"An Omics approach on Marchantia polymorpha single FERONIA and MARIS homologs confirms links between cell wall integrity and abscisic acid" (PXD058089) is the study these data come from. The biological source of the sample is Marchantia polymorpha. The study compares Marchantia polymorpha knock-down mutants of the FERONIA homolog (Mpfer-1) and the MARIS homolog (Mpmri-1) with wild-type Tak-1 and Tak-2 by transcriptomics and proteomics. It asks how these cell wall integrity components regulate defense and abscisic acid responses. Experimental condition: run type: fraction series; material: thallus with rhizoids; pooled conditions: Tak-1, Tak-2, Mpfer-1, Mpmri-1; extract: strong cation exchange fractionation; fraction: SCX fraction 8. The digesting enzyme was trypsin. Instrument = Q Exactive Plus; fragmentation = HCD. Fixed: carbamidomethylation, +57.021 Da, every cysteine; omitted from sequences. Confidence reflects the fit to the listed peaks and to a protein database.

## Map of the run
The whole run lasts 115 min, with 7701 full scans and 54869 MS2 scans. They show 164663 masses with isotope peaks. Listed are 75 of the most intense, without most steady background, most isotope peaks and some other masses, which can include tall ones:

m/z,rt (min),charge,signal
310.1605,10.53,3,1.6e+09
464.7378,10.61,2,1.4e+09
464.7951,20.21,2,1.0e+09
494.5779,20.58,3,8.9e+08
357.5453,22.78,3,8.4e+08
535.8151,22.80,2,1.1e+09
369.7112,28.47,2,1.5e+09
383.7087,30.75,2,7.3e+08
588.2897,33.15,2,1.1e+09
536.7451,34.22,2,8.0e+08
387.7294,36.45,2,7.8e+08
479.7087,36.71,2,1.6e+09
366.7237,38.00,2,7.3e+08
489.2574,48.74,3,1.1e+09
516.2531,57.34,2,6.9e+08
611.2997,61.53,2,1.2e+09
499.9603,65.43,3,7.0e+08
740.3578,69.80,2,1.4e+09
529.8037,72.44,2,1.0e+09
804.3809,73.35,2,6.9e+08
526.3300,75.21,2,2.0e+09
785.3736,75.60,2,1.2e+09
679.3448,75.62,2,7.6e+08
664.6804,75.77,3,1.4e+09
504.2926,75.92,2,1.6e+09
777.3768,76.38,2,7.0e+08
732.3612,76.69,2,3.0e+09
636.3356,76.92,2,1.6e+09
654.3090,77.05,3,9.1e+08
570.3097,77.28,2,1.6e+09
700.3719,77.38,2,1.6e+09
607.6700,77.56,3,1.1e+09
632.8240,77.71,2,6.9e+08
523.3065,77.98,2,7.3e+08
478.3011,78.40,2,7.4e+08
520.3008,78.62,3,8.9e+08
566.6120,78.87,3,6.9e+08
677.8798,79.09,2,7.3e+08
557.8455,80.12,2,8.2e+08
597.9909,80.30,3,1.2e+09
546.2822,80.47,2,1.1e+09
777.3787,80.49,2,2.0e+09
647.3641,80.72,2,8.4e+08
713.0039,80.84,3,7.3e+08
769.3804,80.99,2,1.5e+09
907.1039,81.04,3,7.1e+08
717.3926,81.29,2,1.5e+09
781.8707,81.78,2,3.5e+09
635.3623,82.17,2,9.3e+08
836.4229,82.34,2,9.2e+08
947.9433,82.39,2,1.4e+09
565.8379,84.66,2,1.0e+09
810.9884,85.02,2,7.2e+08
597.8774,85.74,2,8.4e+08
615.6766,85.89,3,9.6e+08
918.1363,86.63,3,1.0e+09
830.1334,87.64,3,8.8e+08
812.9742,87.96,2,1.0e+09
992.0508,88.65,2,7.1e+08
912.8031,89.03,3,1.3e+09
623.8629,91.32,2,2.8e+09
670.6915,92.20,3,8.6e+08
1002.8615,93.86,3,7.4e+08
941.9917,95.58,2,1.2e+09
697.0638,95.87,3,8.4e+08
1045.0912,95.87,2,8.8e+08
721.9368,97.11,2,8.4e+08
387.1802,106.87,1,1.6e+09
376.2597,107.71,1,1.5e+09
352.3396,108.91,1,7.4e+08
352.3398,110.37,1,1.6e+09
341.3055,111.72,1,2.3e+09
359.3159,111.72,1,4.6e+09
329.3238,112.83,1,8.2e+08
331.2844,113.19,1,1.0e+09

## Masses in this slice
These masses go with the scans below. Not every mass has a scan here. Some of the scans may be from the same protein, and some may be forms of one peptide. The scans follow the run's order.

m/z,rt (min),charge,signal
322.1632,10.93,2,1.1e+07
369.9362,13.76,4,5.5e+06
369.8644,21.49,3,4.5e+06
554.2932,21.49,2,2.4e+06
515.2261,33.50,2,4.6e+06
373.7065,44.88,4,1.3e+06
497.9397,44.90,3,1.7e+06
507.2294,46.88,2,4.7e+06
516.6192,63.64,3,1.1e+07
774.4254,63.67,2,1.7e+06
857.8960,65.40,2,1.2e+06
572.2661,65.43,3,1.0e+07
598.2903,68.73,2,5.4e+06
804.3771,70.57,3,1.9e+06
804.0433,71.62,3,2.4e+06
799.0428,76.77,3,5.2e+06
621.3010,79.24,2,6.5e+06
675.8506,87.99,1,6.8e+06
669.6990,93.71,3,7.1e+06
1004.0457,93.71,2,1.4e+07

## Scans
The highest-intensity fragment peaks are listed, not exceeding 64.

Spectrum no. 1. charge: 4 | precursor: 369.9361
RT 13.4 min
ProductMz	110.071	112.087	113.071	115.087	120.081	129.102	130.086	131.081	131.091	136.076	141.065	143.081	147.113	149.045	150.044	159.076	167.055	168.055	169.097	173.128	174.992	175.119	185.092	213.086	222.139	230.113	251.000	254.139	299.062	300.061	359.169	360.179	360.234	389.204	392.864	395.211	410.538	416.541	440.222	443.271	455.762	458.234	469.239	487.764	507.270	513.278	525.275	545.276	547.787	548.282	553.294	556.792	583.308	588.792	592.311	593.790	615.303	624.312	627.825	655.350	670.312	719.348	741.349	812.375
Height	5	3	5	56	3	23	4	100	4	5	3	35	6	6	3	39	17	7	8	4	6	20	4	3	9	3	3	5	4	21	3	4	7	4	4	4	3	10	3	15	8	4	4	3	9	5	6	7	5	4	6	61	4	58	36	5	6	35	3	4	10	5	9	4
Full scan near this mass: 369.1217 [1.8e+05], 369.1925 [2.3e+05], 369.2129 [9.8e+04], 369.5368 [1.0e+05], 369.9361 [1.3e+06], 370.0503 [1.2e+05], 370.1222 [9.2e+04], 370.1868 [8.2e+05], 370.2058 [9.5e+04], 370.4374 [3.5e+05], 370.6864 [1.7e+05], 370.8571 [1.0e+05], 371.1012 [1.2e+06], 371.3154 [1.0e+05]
Best candidate: unknown

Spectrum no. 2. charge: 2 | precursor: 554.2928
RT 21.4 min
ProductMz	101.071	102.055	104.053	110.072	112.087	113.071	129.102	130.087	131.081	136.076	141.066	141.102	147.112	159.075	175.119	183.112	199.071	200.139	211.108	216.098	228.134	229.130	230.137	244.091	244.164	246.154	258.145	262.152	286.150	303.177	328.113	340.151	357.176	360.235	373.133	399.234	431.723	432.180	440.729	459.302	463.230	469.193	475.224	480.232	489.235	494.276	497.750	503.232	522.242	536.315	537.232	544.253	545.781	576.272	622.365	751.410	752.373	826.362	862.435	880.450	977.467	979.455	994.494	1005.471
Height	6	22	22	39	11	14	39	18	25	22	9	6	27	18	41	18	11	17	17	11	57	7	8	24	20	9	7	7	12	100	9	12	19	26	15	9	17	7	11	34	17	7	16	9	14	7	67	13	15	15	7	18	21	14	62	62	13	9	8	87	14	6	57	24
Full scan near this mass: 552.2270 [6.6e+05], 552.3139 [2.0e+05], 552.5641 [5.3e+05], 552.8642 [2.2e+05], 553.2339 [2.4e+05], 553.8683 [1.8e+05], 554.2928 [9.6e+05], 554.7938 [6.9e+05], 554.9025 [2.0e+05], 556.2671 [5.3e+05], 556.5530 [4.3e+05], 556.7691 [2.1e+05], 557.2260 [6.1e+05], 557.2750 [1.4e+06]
Best candidate: INEEYVGRK
Match confidence: 99%
Source protein: carotenoid 9,10-dioxygenase (AXG93_4875s1080, A0A176WMU8)
Peaks accounted for: 102.055 is immonium E, 112.087 is immonium R-17, 129.102 is y1-18, 130.087 is y1-17, 136.076 is immonium Y, 147.112 is y1, 200.139 is a2, 211.108 is b2-17, 216.098 is int(NE-28), 228.134 is b2, 244.091 is int(NE), 303.177 is y5-17(2+), 340.151 is b3-17, 357.176 is b3, 360.235 is y3, 373.133 is int(NEE), 431.723 is y7-18(2+), 440.729 is y7(2+), 459.302 is y4, 469.193 is b4-17, 489.235 is y8-17(2+), 497.750 is y8(2+), 545.781 is prec-17(2+), 622.365 is y5, 751.410 is y6, 862.435 is y7-18, 880.450 is y7, 977.467 is y8-17, 994.494 is y8

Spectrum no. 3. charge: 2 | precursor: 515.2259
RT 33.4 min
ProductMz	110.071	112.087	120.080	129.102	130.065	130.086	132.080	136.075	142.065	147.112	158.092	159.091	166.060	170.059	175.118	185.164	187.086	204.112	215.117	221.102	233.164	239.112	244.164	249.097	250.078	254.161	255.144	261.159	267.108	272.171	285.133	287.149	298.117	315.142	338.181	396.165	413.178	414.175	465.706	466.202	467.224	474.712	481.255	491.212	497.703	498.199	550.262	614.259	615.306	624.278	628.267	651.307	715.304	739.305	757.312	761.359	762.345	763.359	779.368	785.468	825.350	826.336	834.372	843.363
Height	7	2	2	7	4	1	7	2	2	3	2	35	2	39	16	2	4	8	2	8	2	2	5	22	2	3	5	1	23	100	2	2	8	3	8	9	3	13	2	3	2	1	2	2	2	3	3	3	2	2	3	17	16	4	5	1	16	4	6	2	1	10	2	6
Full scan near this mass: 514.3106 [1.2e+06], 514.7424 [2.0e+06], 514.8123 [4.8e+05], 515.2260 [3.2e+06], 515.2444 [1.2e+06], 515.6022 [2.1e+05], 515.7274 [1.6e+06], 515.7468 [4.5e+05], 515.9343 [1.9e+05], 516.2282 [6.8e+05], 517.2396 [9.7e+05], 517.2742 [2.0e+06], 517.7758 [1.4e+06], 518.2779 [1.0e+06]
Best candidate: WQTM(+15.99)EYR
Match confidence: 99%
Source protein: Uncharacterized protein (AXG93_2024s1060, A0A176VJA8)
Peaks accounted for: 112.087 is immonium R-17, 136.075 is immonium Y, 158.092 is y1-17, 159.091 is immonium W, 175.118 is y1, 287.149 is a2, 298.117 is b2-17, 315.142 is b2, 338.181 is y2, 413.178 is y6-18(2+), 467.224 is y3, 550.262 is y4-64, 614.259 is y4, 628.267 is b5-64, 651.307 is y5-64, 715.304 is y5, 779.368 is y6-64, 825.350 is y6-18, 826.336 is y6-17, 843.363 is y6

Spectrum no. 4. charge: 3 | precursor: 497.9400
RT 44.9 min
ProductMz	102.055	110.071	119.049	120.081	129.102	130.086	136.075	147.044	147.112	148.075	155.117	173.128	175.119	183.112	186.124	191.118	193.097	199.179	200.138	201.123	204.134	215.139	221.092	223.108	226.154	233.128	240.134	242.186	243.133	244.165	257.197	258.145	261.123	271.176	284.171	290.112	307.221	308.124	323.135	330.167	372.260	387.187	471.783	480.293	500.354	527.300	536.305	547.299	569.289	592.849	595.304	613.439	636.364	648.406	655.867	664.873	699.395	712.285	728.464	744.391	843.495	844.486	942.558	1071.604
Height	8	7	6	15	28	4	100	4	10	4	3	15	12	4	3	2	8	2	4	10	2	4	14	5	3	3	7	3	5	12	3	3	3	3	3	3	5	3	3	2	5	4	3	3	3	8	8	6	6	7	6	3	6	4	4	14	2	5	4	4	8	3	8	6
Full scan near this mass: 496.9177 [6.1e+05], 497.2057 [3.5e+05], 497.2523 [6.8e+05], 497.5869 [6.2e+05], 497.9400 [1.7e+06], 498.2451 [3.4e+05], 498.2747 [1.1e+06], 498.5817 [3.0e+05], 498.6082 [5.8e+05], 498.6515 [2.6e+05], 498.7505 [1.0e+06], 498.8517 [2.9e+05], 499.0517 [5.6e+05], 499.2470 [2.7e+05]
Best candidate: YGSIEVDDLKKPK
Match confidence: 99%
Source protein: carotenoid 9,10-dioxygenase (AXG93_4875s1080, A0A176WMU8)
Peaks accounted for: 102.055 is immonium E, 129.102 is y1-18, 130.086 is y1-17, 136.075 is immonium Y, 147.112 is y1, 173.128 is int(SI-28), 183.112 is int(SI-18), 193.097 is a2, 201.123 is int(SI), 215.139 is int(IE-28), 221.092 is b2, 226.154 is y2-18, 240.134 is int(GSI-18), 242.186 is int(LK), 243.133 is int(IE), 244.165 is y2, 257.197 is int(KK), 258.145 is int(GSI), 290.112 is b3-18, 307.221 is y5(2+), 308.124 is b3, 330.167 is int(SIE), 372.260 is y3, 387.187 is int(GSIE), 471.783 is y8(2+), 500.354 is y4, 527.300 is y9-18(2+), 536.305 is y9(2+), 592.849 is y10(2+), 613.439 is y5, 636.364 is y11(2+), 655.867 is y12-18(2+), 664.873 is y12(2+), 728.464 is y6, 843.495 is y7, 942.558 is y8, 1071.604 is y9

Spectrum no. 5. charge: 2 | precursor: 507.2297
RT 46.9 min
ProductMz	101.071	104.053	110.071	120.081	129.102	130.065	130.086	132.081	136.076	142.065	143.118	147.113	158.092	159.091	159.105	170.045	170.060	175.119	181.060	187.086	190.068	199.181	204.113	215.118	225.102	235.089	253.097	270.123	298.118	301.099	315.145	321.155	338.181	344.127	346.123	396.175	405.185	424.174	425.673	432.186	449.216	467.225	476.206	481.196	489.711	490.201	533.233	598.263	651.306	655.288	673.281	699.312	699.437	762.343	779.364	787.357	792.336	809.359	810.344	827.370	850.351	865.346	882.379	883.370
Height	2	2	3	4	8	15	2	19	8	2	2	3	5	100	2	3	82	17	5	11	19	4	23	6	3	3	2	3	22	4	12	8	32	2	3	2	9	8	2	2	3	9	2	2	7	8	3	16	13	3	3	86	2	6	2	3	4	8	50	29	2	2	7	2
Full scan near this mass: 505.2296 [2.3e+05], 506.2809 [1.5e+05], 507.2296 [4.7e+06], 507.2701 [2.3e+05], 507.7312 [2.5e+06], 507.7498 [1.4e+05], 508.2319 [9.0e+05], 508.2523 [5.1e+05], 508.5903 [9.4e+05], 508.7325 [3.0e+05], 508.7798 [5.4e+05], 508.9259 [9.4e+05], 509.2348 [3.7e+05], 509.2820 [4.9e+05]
Compared with scan 3, this peptide measures about 15.99 Da lighter. The peaks in common include scan 3's b2, y1, y2 and y3. Moved by the same mass: that scan's y4 to 598.263, y5 to 699.312, y6 to 827.370.
Best candidate: WQTMEYR
Match confidence: 99%
Source protein: Uncharacterized protein (AXG93_2024s1060, A0A176VJA8)
Peaks accounted for: 101.071 is immonium Q, 104.053 is immonium M, 136.076 is immonium Y, 158.092 is y1-17, 159.091 is immonium W, 175.119 is y1, 298.118 is b2-17, 315.145 is b2, 321.155 is y2-17, 338.181 is y2, 405.185 is y6-18(2+), 449.216 is y3-18, 467.225 is y3, 598.263 is y4, 699.312 is y5, 809.359 is y6-18, 810.344 is y6-17, 827.370 is y6

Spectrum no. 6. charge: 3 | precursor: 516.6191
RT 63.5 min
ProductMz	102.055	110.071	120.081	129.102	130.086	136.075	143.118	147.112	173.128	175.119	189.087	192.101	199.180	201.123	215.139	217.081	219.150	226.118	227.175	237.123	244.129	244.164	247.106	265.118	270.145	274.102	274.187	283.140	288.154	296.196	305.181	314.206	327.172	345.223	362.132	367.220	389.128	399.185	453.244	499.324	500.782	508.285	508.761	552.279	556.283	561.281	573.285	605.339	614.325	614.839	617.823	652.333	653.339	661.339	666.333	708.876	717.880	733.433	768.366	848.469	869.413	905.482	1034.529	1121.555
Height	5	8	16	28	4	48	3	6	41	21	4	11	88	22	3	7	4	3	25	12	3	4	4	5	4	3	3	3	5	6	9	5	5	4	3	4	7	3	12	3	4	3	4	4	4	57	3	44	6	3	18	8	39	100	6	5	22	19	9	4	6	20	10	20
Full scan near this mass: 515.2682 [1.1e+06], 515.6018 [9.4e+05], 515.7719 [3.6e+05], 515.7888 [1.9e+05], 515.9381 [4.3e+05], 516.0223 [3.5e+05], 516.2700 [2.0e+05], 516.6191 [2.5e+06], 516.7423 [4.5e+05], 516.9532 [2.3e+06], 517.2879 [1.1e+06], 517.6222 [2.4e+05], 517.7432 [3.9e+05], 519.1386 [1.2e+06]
Best candidate: LLSLSEGDKPYAVR
Match confidence: 99%
Source protein: carotenoid 9,10-dioxygenase (AXG93_4875s1080, A0A176WMU8)
Peaks accounted for: 102.055 is immonium E, 136.075 is immonium Y, 173.128 is int(LS-28), 175.119 is y1, 189.087 is int(SE-28), 199.180 is a2, 201.123 is int(LS), 217.081 is int(SE), 227.175 is b2, 244.129 is int(DK), 270.145 is int(SLS-18), 274.102 is int(SEG), 274.187 is y2, 288.154 is int(SLS), 296.196 is b3-18, 314.206 is b3, 345.223 is y3, 367.220 is y6(2+), 389.128 is int(SEGD), 453.244 is y8(2+), 508.285 is y4, 508.761 is y9-18(2+), 552.279 is y10-18(2+), 561.281 is y10(2+), 605.339 is y5, 617.823 is y11(2+), 652.333 is y12-18(2+), 661.339 is y12(2+), 708.876 is y13-18(2+), 717.880 is y13(2+), 733.433 is y6, 905.482 is y8, 1034.529 is y9, 1121.555 is y10

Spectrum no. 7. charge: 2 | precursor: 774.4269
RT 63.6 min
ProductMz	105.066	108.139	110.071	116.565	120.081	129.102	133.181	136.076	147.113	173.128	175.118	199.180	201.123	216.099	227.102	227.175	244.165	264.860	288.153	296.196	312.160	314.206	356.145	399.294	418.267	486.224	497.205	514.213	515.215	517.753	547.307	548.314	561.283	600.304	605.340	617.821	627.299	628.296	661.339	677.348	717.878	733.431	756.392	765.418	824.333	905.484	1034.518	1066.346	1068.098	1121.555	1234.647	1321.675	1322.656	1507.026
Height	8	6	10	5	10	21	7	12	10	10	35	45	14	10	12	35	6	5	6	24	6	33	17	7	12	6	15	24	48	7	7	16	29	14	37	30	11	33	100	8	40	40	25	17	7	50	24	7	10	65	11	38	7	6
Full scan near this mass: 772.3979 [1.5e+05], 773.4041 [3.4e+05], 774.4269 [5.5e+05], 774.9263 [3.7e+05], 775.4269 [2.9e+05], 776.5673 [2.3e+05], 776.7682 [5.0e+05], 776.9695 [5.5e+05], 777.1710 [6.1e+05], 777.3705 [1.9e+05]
Same neutral mass as scan 6, at another charge and at about the same time. Shared peaks include that scan's y6, y8, y9, y10, y10(2+), y11(2+), y12(2+) and y13(2+).
Best candidate: LLSLSEGDKPYAVR
Match confidence: 99%
Source protein: carotenoid 9,10-dioxygenase (AXG93_4875s1080, A0A176WMU8)
Peaks accounted for: 136.076 is immonium Y, 173.128 is int(LS-28), 175.118 is y1, 199.180 is a2, 201.123 is int(LS), 227.175 is b2, 288.153 is int(SLS), 296.196 is b3-18, 314.206 is b3, 561.283 is y10(2+), 605.340 is y5, 617.821 is y11(2+), 661.339 is y12(2+), 717.878 is y13(2+), 733.431 is y6, 765.418 is prec-18(2+), 905.484 is y8, 1034.518 is y9, 1121.555 is y10, 1234.647 is y11, 1321.675 is y12

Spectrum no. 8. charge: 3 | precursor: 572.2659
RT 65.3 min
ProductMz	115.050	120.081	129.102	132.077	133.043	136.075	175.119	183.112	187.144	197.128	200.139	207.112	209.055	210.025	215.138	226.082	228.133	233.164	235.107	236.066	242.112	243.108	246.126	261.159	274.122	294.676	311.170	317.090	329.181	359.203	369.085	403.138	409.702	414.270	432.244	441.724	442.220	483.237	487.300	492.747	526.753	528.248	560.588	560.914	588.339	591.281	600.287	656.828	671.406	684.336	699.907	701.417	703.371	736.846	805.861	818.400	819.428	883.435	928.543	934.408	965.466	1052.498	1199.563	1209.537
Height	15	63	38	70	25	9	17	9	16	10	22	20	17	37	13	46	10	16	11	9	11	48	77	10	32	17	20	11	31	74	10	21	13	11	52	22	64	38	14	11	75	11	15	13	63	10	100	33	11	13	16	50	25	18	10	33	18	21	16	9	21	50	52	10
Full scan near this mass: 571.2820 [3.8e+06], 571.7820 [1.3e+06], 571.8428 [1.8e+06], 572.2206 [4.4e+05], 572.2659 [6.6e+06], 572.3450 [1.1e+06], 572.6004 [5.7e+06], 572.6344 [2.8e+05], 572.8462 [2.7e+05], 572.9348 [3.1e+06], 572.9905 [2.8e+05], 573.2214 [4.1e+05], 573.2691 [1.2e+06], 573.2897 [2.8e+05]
Best candidate: NQCIFSFDDTKPSR
Match confidence: 99%
Source protein: carotenoid 9,10-dioxygenase (AXG93_4875s1080, A0A176WMU8)
Peaks accounted for: 120.081 is immonium F, 133.043 is immonium C(cam), 175.119 is y1, 207.112 is int(FS-28), 226.082 is b2-17, 233.164 is int(IF-28), 235.107 is int(FS), 243.108 is b2, 246.126 is int(CI-28), 261.159 is int(IF), 274.122 is int(CI), 294.676 is y5(2+), 359.203 is y3, 403.138 is b3, 409.702 is y7(2+), 483.237 is y8(2+), 487.300 is y4, 526.753 is y9(2+), 588.339 is y5, 591.281 is y10-18(2+), 600.287 is y10(2+), 656.828 is y11(2+), 703.371 is y6, 736.846 is y12(2+), 818.400 is y7, 965.466 is y8, 1052.498 is y9, 1199.563 is y10

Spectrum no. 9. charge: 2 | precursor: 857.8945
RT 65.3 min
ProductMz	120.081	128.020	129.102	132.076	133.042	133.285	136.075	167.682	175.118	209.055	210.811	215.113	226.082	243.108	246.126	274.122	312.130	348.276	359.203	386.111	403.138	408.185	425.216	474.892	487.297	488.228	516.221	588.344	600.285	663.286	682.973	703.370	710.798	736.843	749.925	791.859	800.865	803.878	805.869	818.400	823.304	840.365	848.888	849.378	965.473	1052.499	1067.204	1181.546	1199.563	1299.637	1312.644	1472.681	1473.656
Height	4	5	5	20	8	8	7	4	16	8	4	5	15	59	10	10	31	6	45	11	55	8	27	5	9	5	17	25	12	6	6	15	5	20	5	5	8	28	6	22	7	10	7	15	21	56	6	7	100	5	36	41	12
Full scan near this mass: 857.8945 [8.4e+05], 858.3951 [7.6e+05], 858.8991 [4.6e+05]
The same neutral mass as scan 8, at another charge and at about the same time. Shared peaks include scan 8's y5, y6, y7, y8, y9, y10, y10(2+) and y12(2+).
Best candidate: NQCIFSFDDTKPSR
Match confidence: 99%
Source protein: carotenoid 9,10-dioxygenase (AXG93_4875s1080, A0A176WMU8)
Peaks accounted for: 120.081 is immonium F, 133.042 is immonium C(cam), 175.118 is y1, 215.113 is a2, 226.082 is b2-17, 243.108 is b2, 246.126 is int(CI-28), 274.122 is int(CI), 359.203 is y3, 386.111 is b3-17, 403.138 is b3, 487.297 is y4, 488.228 is a4, 516.221 is b4, 588.344 is y5, 600.285 is y10(2+), 663.286 is b5, 703.370 is y6, 736.843 is y12(2+), 791.859 is y13-18(2+), 800.865 is y13(2+), 818.400 is y7, 848.888 is prec-18(2+), 849.378 is prec-17(2+), 965.473 is y8, 1052.499 is y9, 1181.546 is y10-18, 1199.563 is y10, 1312.644 is y11, 1472.681 is y12

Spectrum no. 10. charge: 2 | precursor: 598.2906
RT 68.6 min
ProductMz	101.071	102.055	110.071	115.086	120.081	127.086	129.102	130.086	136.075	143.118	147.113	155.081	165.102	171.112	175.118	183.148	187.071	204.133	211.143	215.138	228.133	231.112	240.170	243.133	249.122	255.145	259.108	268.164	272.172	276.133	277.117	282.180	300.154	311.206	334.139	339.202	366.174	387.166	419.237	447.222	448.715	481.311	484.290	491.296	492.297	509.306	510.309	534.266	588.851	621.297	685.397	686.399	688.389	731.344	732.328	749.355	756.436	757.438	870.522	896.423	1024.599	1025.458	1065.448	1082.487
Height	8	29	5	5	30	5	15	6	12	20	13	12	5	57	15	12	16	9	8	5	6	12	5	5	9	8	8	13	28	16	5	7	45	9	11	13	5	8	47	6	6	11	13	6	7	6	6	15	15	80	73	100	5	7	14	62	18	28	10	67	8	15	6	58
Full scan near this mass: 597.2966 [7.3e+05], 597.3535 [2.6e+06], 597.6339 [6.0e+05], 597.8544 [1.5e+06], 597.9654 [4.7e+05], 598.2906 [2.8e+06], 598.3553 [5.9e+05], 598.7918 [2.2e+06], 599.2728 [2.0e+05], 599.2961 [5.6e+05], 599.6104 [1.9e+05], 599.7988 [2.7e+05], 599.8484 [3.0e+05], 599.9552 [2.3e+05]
Best candidate: LGEFQSDFPR
Match confidence: 99%
Source protein: carotenoid 9,10-dioxygenase (AXG93_4875s1080, A0A176WMU8)
Peaks accounted for: 101.071 is immonium Q, 102.055 is immonium E, 120.081 is immonium F, 143.118 is a2, 171.112 is b2, 175.118 is y1, 187.071 is int(GE), 249.122 is int(EF-28), 255.145 is y2-17, 259.108 is int(EF-18), 272.172 is y2, 276.133 is int(FQ), 277.117 is int(EF), 300.154 is b3, 334.139 is int(GEF), 366.174 is y6-18(2+), 419.237 is y3, 447.222 is b4, 448.715 is y7(2+), 534.266 is y4, 621.297 is y5, 731.344 is y6-18, 732.328 is y6-17, 749.355 is y6, 896.423 is y7, 1025.458 is y8, 1082.487 is y9
Looks chimeric with: GLGPLAPSVVQR, charge 2, m/z 597.35; its peaks: 228.133 is b3, 509.306 is b6, 685.397 is y6, 756.436 is y7

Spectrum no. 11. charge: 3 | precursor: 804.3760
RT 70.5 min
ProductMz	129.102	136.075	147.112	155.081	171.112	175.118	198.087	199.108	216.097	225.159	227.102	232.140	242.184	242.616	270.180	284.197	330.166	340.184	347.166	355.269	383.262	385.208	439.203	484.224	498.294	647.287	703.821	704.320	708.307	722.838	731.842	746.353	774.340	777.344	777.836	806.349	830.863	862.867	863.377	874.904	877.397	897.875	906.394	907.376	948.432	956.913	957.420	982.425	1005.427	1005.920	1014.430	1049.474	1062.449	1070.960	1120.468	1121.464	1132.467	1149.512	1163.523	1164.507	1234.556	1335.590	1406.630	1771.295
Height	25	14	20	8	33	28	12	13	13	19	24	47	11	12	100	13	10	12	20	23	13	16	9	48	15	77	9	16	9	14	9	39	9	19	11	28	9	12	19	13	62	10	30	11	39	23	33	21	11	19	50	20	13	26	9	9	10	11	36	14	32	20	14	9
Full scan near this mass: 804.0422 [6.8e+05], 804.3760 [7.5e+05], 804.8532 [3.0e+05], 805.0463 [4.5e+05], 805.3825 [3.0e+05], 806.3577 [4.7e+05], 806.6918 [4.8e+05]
Best candidate: LGVLDTSNGM(+15.99)ATANTAMVYHDGR as its M+1 isotope
Match confidence: 99%
Source protein: carotenoid 9,10-dioxygenase (AXG93_4875s1080, A0A176WMU8)
Peaks accounted for: 136.075 is immonium Y, 171.112 is b2, 175.118 is y1, 198.087 is int(NT-18), 216.097 is int(NT), 232.140 is y2, 242.184 is a3, 242.616 is y4(2+), 270.180 is b3, 330.166 is int(LDT), 347.166 is y3, 355.269 is a4, 383.262 is b4, 385.208 is int(GVLD), 439.203 is y7(2+), 484.224 is y4, 498.294 is b5, 647.287 is y5, 703.821 is y13(2+), 704.320 is y13(2+) isotope, 746.353 is y6, 777.344 is y14(2+), 862.867 is y16(2+), 863.377 is y16(2+) isotope, 877.397 is y7, 897.875 is y17-17(2+), 906.394 is y17(2+), 948.432 is y8, 956.913 is y18(2+), 957.420 is y18(2+) isotope, 982.425 is y19-64(2+), 1005.427 is y19-18(2+), 1005.920 is y19-17(2+), 1014.430 is y19(2+), 1049.474 is y9, 1062.449 is y20-17(2+), 1070.960 is y20(2+), 1163.523 is y10, 1234.556 is y11, 1335.590 is y12, 1406.630 is y13

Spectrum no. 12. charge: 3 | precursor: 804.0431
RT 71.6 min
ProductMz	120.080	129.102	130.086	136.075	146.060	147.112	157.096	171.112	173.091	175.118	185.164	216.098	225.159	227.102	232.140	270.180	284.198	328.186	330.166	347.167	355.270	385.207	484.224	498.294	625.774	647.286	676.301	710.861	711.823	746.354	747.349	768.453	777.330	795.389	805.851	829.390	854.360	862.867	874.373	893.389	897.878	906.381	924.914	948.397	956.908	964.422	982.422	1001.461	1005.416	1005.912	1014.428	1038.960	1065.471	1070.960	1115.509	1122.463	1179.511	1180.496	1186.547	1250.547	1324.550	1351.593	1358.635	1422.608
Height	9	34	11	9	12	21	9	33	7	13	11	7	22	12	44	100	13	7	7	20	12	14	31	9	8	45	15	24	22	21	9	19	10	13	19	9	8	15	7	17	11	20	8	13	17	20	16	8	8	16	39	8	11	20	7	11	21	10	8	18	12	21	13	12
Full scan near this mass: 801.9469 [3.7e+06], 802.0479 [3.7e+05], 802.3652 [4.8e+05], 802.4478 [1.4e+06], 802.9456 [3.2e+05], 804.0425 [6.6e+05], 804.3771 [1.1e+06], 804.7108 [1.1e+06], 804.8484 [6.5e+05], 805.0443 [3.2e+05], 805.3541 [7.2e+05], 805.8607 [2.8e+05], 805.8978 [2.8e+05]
Best candidate: LGVLDTSNGMATANTAM(+15.99)VYHDGR
Match confidence: 99%
Source protein: carotenoid 9,10-dioxygenase (AXG93_4875s1080, A0A176WMU8)
Peaks accounted for: 129.102 is int(GV-28), 136.075 is immonium Y, 157.096 is int(GV), 171.112 is b2, 173.091 is int(AT), 175.118 is y1, 216.098 is int(NT), 232.140 is y2, 270.180 is b3, 328.186 is int(VLD), 330.166 is int(LDT), 347.167 is y3, 385.207 is int(GVLD), 484.224 is y4, 498.294 is b5, 625.774 is y11(2+), 647.286 is y5, 676.301 is y12(2+), 711.823 is y13(2+), 746.354 is y6, 777.330 is y14(2+), 805.851 is y15(2+), 829.390 is y7-64, 854.360 is y16-17(2+), 862.867 is y16(2+), 893.389 is y7, 897.878 is y17-17(2+), 906.381 is y17(2+), 924.914 is y18-64(2+), 948.397 is y18-17(2+), 956.908 is y18(2+), 964.422 is y8, 982.422 is y19-64(2+), 1005.416 is y19-18(2+), 1005.912 is y19-17(2+), 1014.428 is y19(2+), 1065.471 is y9, 1070.960 is y20(2+), 1115.509 is y10-64, 1179.511 is y10, 1186.547 is y11-64, 1250.547 is y11, 1351.593 is y12, 1358.635 is y13-64

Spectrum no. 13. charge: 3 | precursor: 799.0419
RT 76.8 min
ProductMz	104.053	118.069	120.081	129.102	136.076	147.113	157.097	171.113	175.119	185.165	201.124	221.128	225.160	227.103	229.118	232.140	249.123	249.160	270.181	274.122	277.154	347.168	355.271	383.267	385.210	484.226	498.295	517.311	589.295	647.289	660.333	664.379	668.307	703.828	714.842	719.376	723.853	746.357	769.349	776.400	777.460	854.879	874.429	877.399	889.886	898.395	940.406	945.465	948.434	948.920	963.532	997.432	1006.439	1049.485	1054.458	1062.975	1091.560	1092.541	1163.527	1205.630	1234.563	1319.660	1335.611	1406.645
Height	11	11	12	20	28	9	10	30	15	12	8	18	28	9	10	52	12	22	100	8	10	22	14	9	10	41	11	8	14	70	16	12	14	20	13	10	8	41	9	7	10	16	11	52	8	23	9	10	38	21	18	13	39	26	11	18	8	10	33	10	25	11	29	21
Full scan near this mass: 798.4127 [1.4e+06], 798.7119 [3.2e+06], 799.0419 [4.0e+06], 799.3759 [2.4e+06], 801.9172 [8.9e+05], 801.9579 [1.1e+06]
Best candidate: LGVLDTSNGMATANTAMVYHDGR as its M+1 isotope
Match confidence: 99%
Source protein: carotenoid 9,10-dioxygenase (AXG93_4875s1080, A0A176WMU8)
Peaks accounted for: 104.053 is immonium M, 129.102 is int(GV-28), 136.076 is immonium Y, 157.097 is int(GV), 171.113 is b2, 175.119 is y1, 201.124 is int(LD-28), 229.118 is int(LD), 232.140 is y2, 270.181 is b3, 347.168 is y3, 355.271 is a4, 383.267 is b4, 385.210 is int(GVLD), 484.226 is y4, 498.295 is b5, 647.289 is y5, 668.307 is y12(2+), 703.828 is y13(2+), 746.357 is y6, 769.349 is y14(2+), 854.879 is y16(2+), 877.399 is y7, 889.886 is y17-17(2+), 898.395 is y17(2+), 940.406 is y18-17(2+), 948.434 is y8, 948.920 is y18(2+), 997.432 is y19-18(2+), 1006.439 is y19(2+), 1049.485 is y9, 1054.458 is y20-17(2+), 1062.975 is y20(2+), 1163.527 is y10, 1234.563 is y11, 1335.611 is y12, 1406.645 is y13

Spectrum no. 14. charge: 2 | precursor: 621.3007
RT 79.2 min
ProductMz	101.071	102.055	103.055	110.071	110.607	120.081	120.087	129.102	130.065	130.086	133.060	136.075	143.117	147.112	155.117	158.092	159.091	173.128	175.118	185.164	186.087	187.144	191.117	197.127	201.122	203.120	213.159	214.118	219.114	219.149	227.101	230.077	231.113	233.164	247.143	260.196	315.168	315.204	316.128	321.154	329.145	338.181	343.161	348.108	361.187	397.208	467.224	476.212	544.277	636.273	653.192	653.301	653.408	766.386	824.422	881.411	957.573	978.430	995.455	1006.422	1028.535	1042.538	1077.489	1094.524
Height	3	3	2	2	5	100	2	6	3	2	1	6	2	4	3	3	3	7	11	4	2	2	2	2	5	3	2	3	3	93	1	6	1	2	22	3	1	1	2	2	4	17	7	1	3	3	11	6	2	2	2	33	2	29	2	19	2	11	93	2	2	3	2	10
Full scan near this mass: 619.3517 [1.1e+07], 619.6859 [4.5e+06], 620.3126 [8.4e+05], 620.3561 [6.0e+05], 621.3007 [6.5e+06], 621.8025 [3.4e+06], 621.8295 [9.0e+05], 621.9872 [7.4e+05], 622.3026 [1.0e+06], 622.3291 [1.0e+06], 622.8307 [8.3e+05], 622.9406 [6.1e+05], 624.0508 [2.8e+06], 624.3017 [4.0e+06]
Best candidate: FVNDLWEYR
Match confidence: 99%
Source protein: carotenoid 9,10-dioxygenase (AXG93_4875s1080, A0A176WMU8)
Peaks accounted for: 102.055 is immonium E, 120.081 is immonium F, 136.075 is immonium Y, 158.092 is y1-17, 159.091 is immonium W, 175.118 is y1, 214.118 is int(VN), 219.149 is a2, 230.077 is int(ND), 247.143 is b2, 316.128 is int(WE), 321.154 is y2-17, 329.145 is int(VND), 338.181 is y2, 343.161 is int(NDL), 361.187 is b3, 467.224 is y3, 476.212 is b4, 636.273 is y4-17, 653.301 is y4, 766.386 is y5, 881.411 is y6, 978.430 is y7-17, 995.455 is y7, 1077.489 is y8-17, 1094.524 is y8

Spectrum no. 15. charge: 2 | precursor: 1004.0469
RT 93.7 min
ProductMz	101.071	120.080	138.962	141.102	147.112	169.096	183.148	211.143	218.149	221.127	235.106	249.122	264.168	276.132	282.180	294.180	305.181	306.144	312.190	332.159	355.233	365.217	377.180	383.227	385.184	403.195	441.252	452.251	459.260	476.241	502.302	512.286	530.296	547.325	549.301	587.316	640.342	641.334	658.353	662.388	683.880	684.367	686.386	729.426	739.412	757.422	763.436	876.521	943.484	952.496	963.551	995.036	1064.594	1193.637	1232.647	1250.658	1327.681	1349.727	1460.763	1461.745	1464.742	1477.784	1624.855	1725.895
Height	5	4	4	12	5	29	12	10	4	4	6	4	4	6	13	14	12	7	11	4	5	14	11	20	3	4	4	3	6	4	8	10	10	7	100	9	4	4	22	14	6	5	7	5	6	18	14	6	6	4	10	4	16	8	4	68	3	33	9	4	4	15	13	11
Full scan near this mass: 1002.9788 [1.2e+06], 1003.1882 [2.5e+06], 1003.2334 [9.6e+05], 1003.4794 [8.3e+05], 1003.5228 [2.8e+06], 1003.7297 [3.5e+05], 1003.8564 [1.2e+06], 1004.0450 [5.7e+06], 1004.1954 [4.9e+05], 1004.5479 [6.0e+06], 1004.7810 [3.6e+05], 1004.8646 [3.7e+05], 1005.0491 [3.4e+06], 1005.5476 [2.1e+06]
Best candidate: APITFQVGETSLTLPFSAK
Match confidence: 99%
Source protein: Uncharacterized protein (AXG93_2024s1060, A0A176VJA8)
Peaks accounted for: 101.071 is immonium Q, 120.080 is immonium F, 141.102 is a2, 147.112 is y1, 169.096 is b2, 183.148 is int(PI-28), 211.143 is int(PI), 218.149 is y2, 221.127 is int(TF-28), 235.106 is int(FS), 249.122 is int(TF), 264.168 is b3-18, 276.132 is int(FQ), 282.180 is b3, 294.180 is int(PIT-18), 305.181 is y3, 306.144 is int(FSA), 312.190 is int(PIT), 332.159 is int(PFS), 355.233 is a4, 365.217 is b4-18, 377.180 is int(TFQ), 383.227 is b4, 403.195 is int(PFSA), 452.251 is y4, 459.260 is int(PITF), 502.302 is a5, 512.286 is b5-18, 530.296 is b5, 549.301 is y5, 587.316 is int(PITFQ), 640.342 is b6-18, 658.353 is b6, 662.388 is y6, 686.386 is int(PITFQV), 729.426 is a7, 757.422 is b7, 763.436 is y7, 876.521 is y8, 943.484 is b9, 963.551 is y9, 995.036 is prec-18(2+), 1064.594 is y10, 1193.637 is y11, 1232.647 is y12-18, 1250.658 is y12, 1327.681 is b13-18, 1349.727 is y13, 1460.763 is y14-17, 1477.784 is y14, 1624.855 is y15, 1725.895 is y16

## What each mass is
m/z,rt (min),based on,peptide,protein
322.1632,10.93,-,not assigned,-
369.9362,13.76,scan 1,not assigned,-
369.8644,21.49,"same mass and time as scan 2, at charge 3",INEEYVGRK,"carotenoid 9,10-dioxygenase (A0A176WMU8)"
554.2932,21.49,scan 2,INEEYVGRK,"carotenoid 9,10-dioxygenase (A0A176WMU8)"
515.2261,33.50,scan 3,WQTM(+15.99)EYR,Uncharacterized protein (A0A176VJA8)
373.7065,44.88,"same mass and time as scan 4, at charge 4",YGSIEVDDLKKPK,"carotenoid 9,10-dioxygenase (A0A176WMU8)"
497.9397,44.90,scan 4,YGSIEVDDLKKPK,"carotenoid 9,10-dioxygenase (A0A176WMU8)"
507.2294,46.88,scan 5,WQTMEYR,Uncharacterized protein (A0A176VJA8)
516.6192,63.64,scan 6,LLSLSEGDKPYAVR,"carotenoid 9,10-dioxygenase (A0A176WMU8)"
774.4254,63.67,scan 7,LLSLSEGDKPYAVR,"carotenoid 9,10-dioxygenase (A0A176WMU8)"
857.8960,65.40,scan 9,NQCIFSFDDTKPSR,"carotenoid 9,10-dioxygenase (A0A176WMU8)"
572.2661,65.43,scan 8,NQCIFSFDDTKPSR,"carotenoid 9,10-dioxygenase (A0A176WMU8)"
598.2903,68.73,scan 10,LGEFQSDFPR,"carotenoid 9,10-dioxygenase (A0A176WMU8)"
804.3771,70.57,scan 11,LGVLDTSNGM(+15.99)ATANTAMVYHDGR as its M+1 isotope,"carotenoid 9,10-dioxygenase (A0A176WMU8)"
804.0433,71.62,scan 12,LGVLDTSNGMATANTAM(+15.99)VYHDGR,"carotenoid 9,10-dioxygenase (A0A176WMU8)"
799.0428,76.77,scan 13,LGVLDTSNGMATANTAMVYHDGR as its M+1 isotope,"carotenoid 9,10-dioxygenase (A0A176WMU8)"
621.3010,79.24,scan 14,FVNDLWEYR,"carotenoid 9,10-dioxygenase (A0A176WMU8)"
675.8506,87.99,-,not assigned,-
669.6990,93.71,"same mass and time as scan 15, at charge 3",APITFQVGETSLTLPFSAK,Uncharacterized protein (A0A176VJA8)
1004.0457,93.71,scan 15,APITFQVGETSLTLPFSAK,Uncharacterized protein (A0A176VJA8)

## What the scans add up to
- Scans 2, 4, 6, 7, 8, 9, 10, 11, 12, 13 and 14: 7 peptides of carotenoid 9,10-dioxygenase (AXG93_4875s1080, A0A176WMU8). These scans cover residues 17-29, 242-278, 380-393, 456-464 and 477-495 of its 638 residues.
- Scans 3, 5 and 15: 2 peptides of Uncharacterized protein (AXG93_2024s1060, A0A176VJA8). These scans cover residues 67-85 and 113-119 of its 177 residues.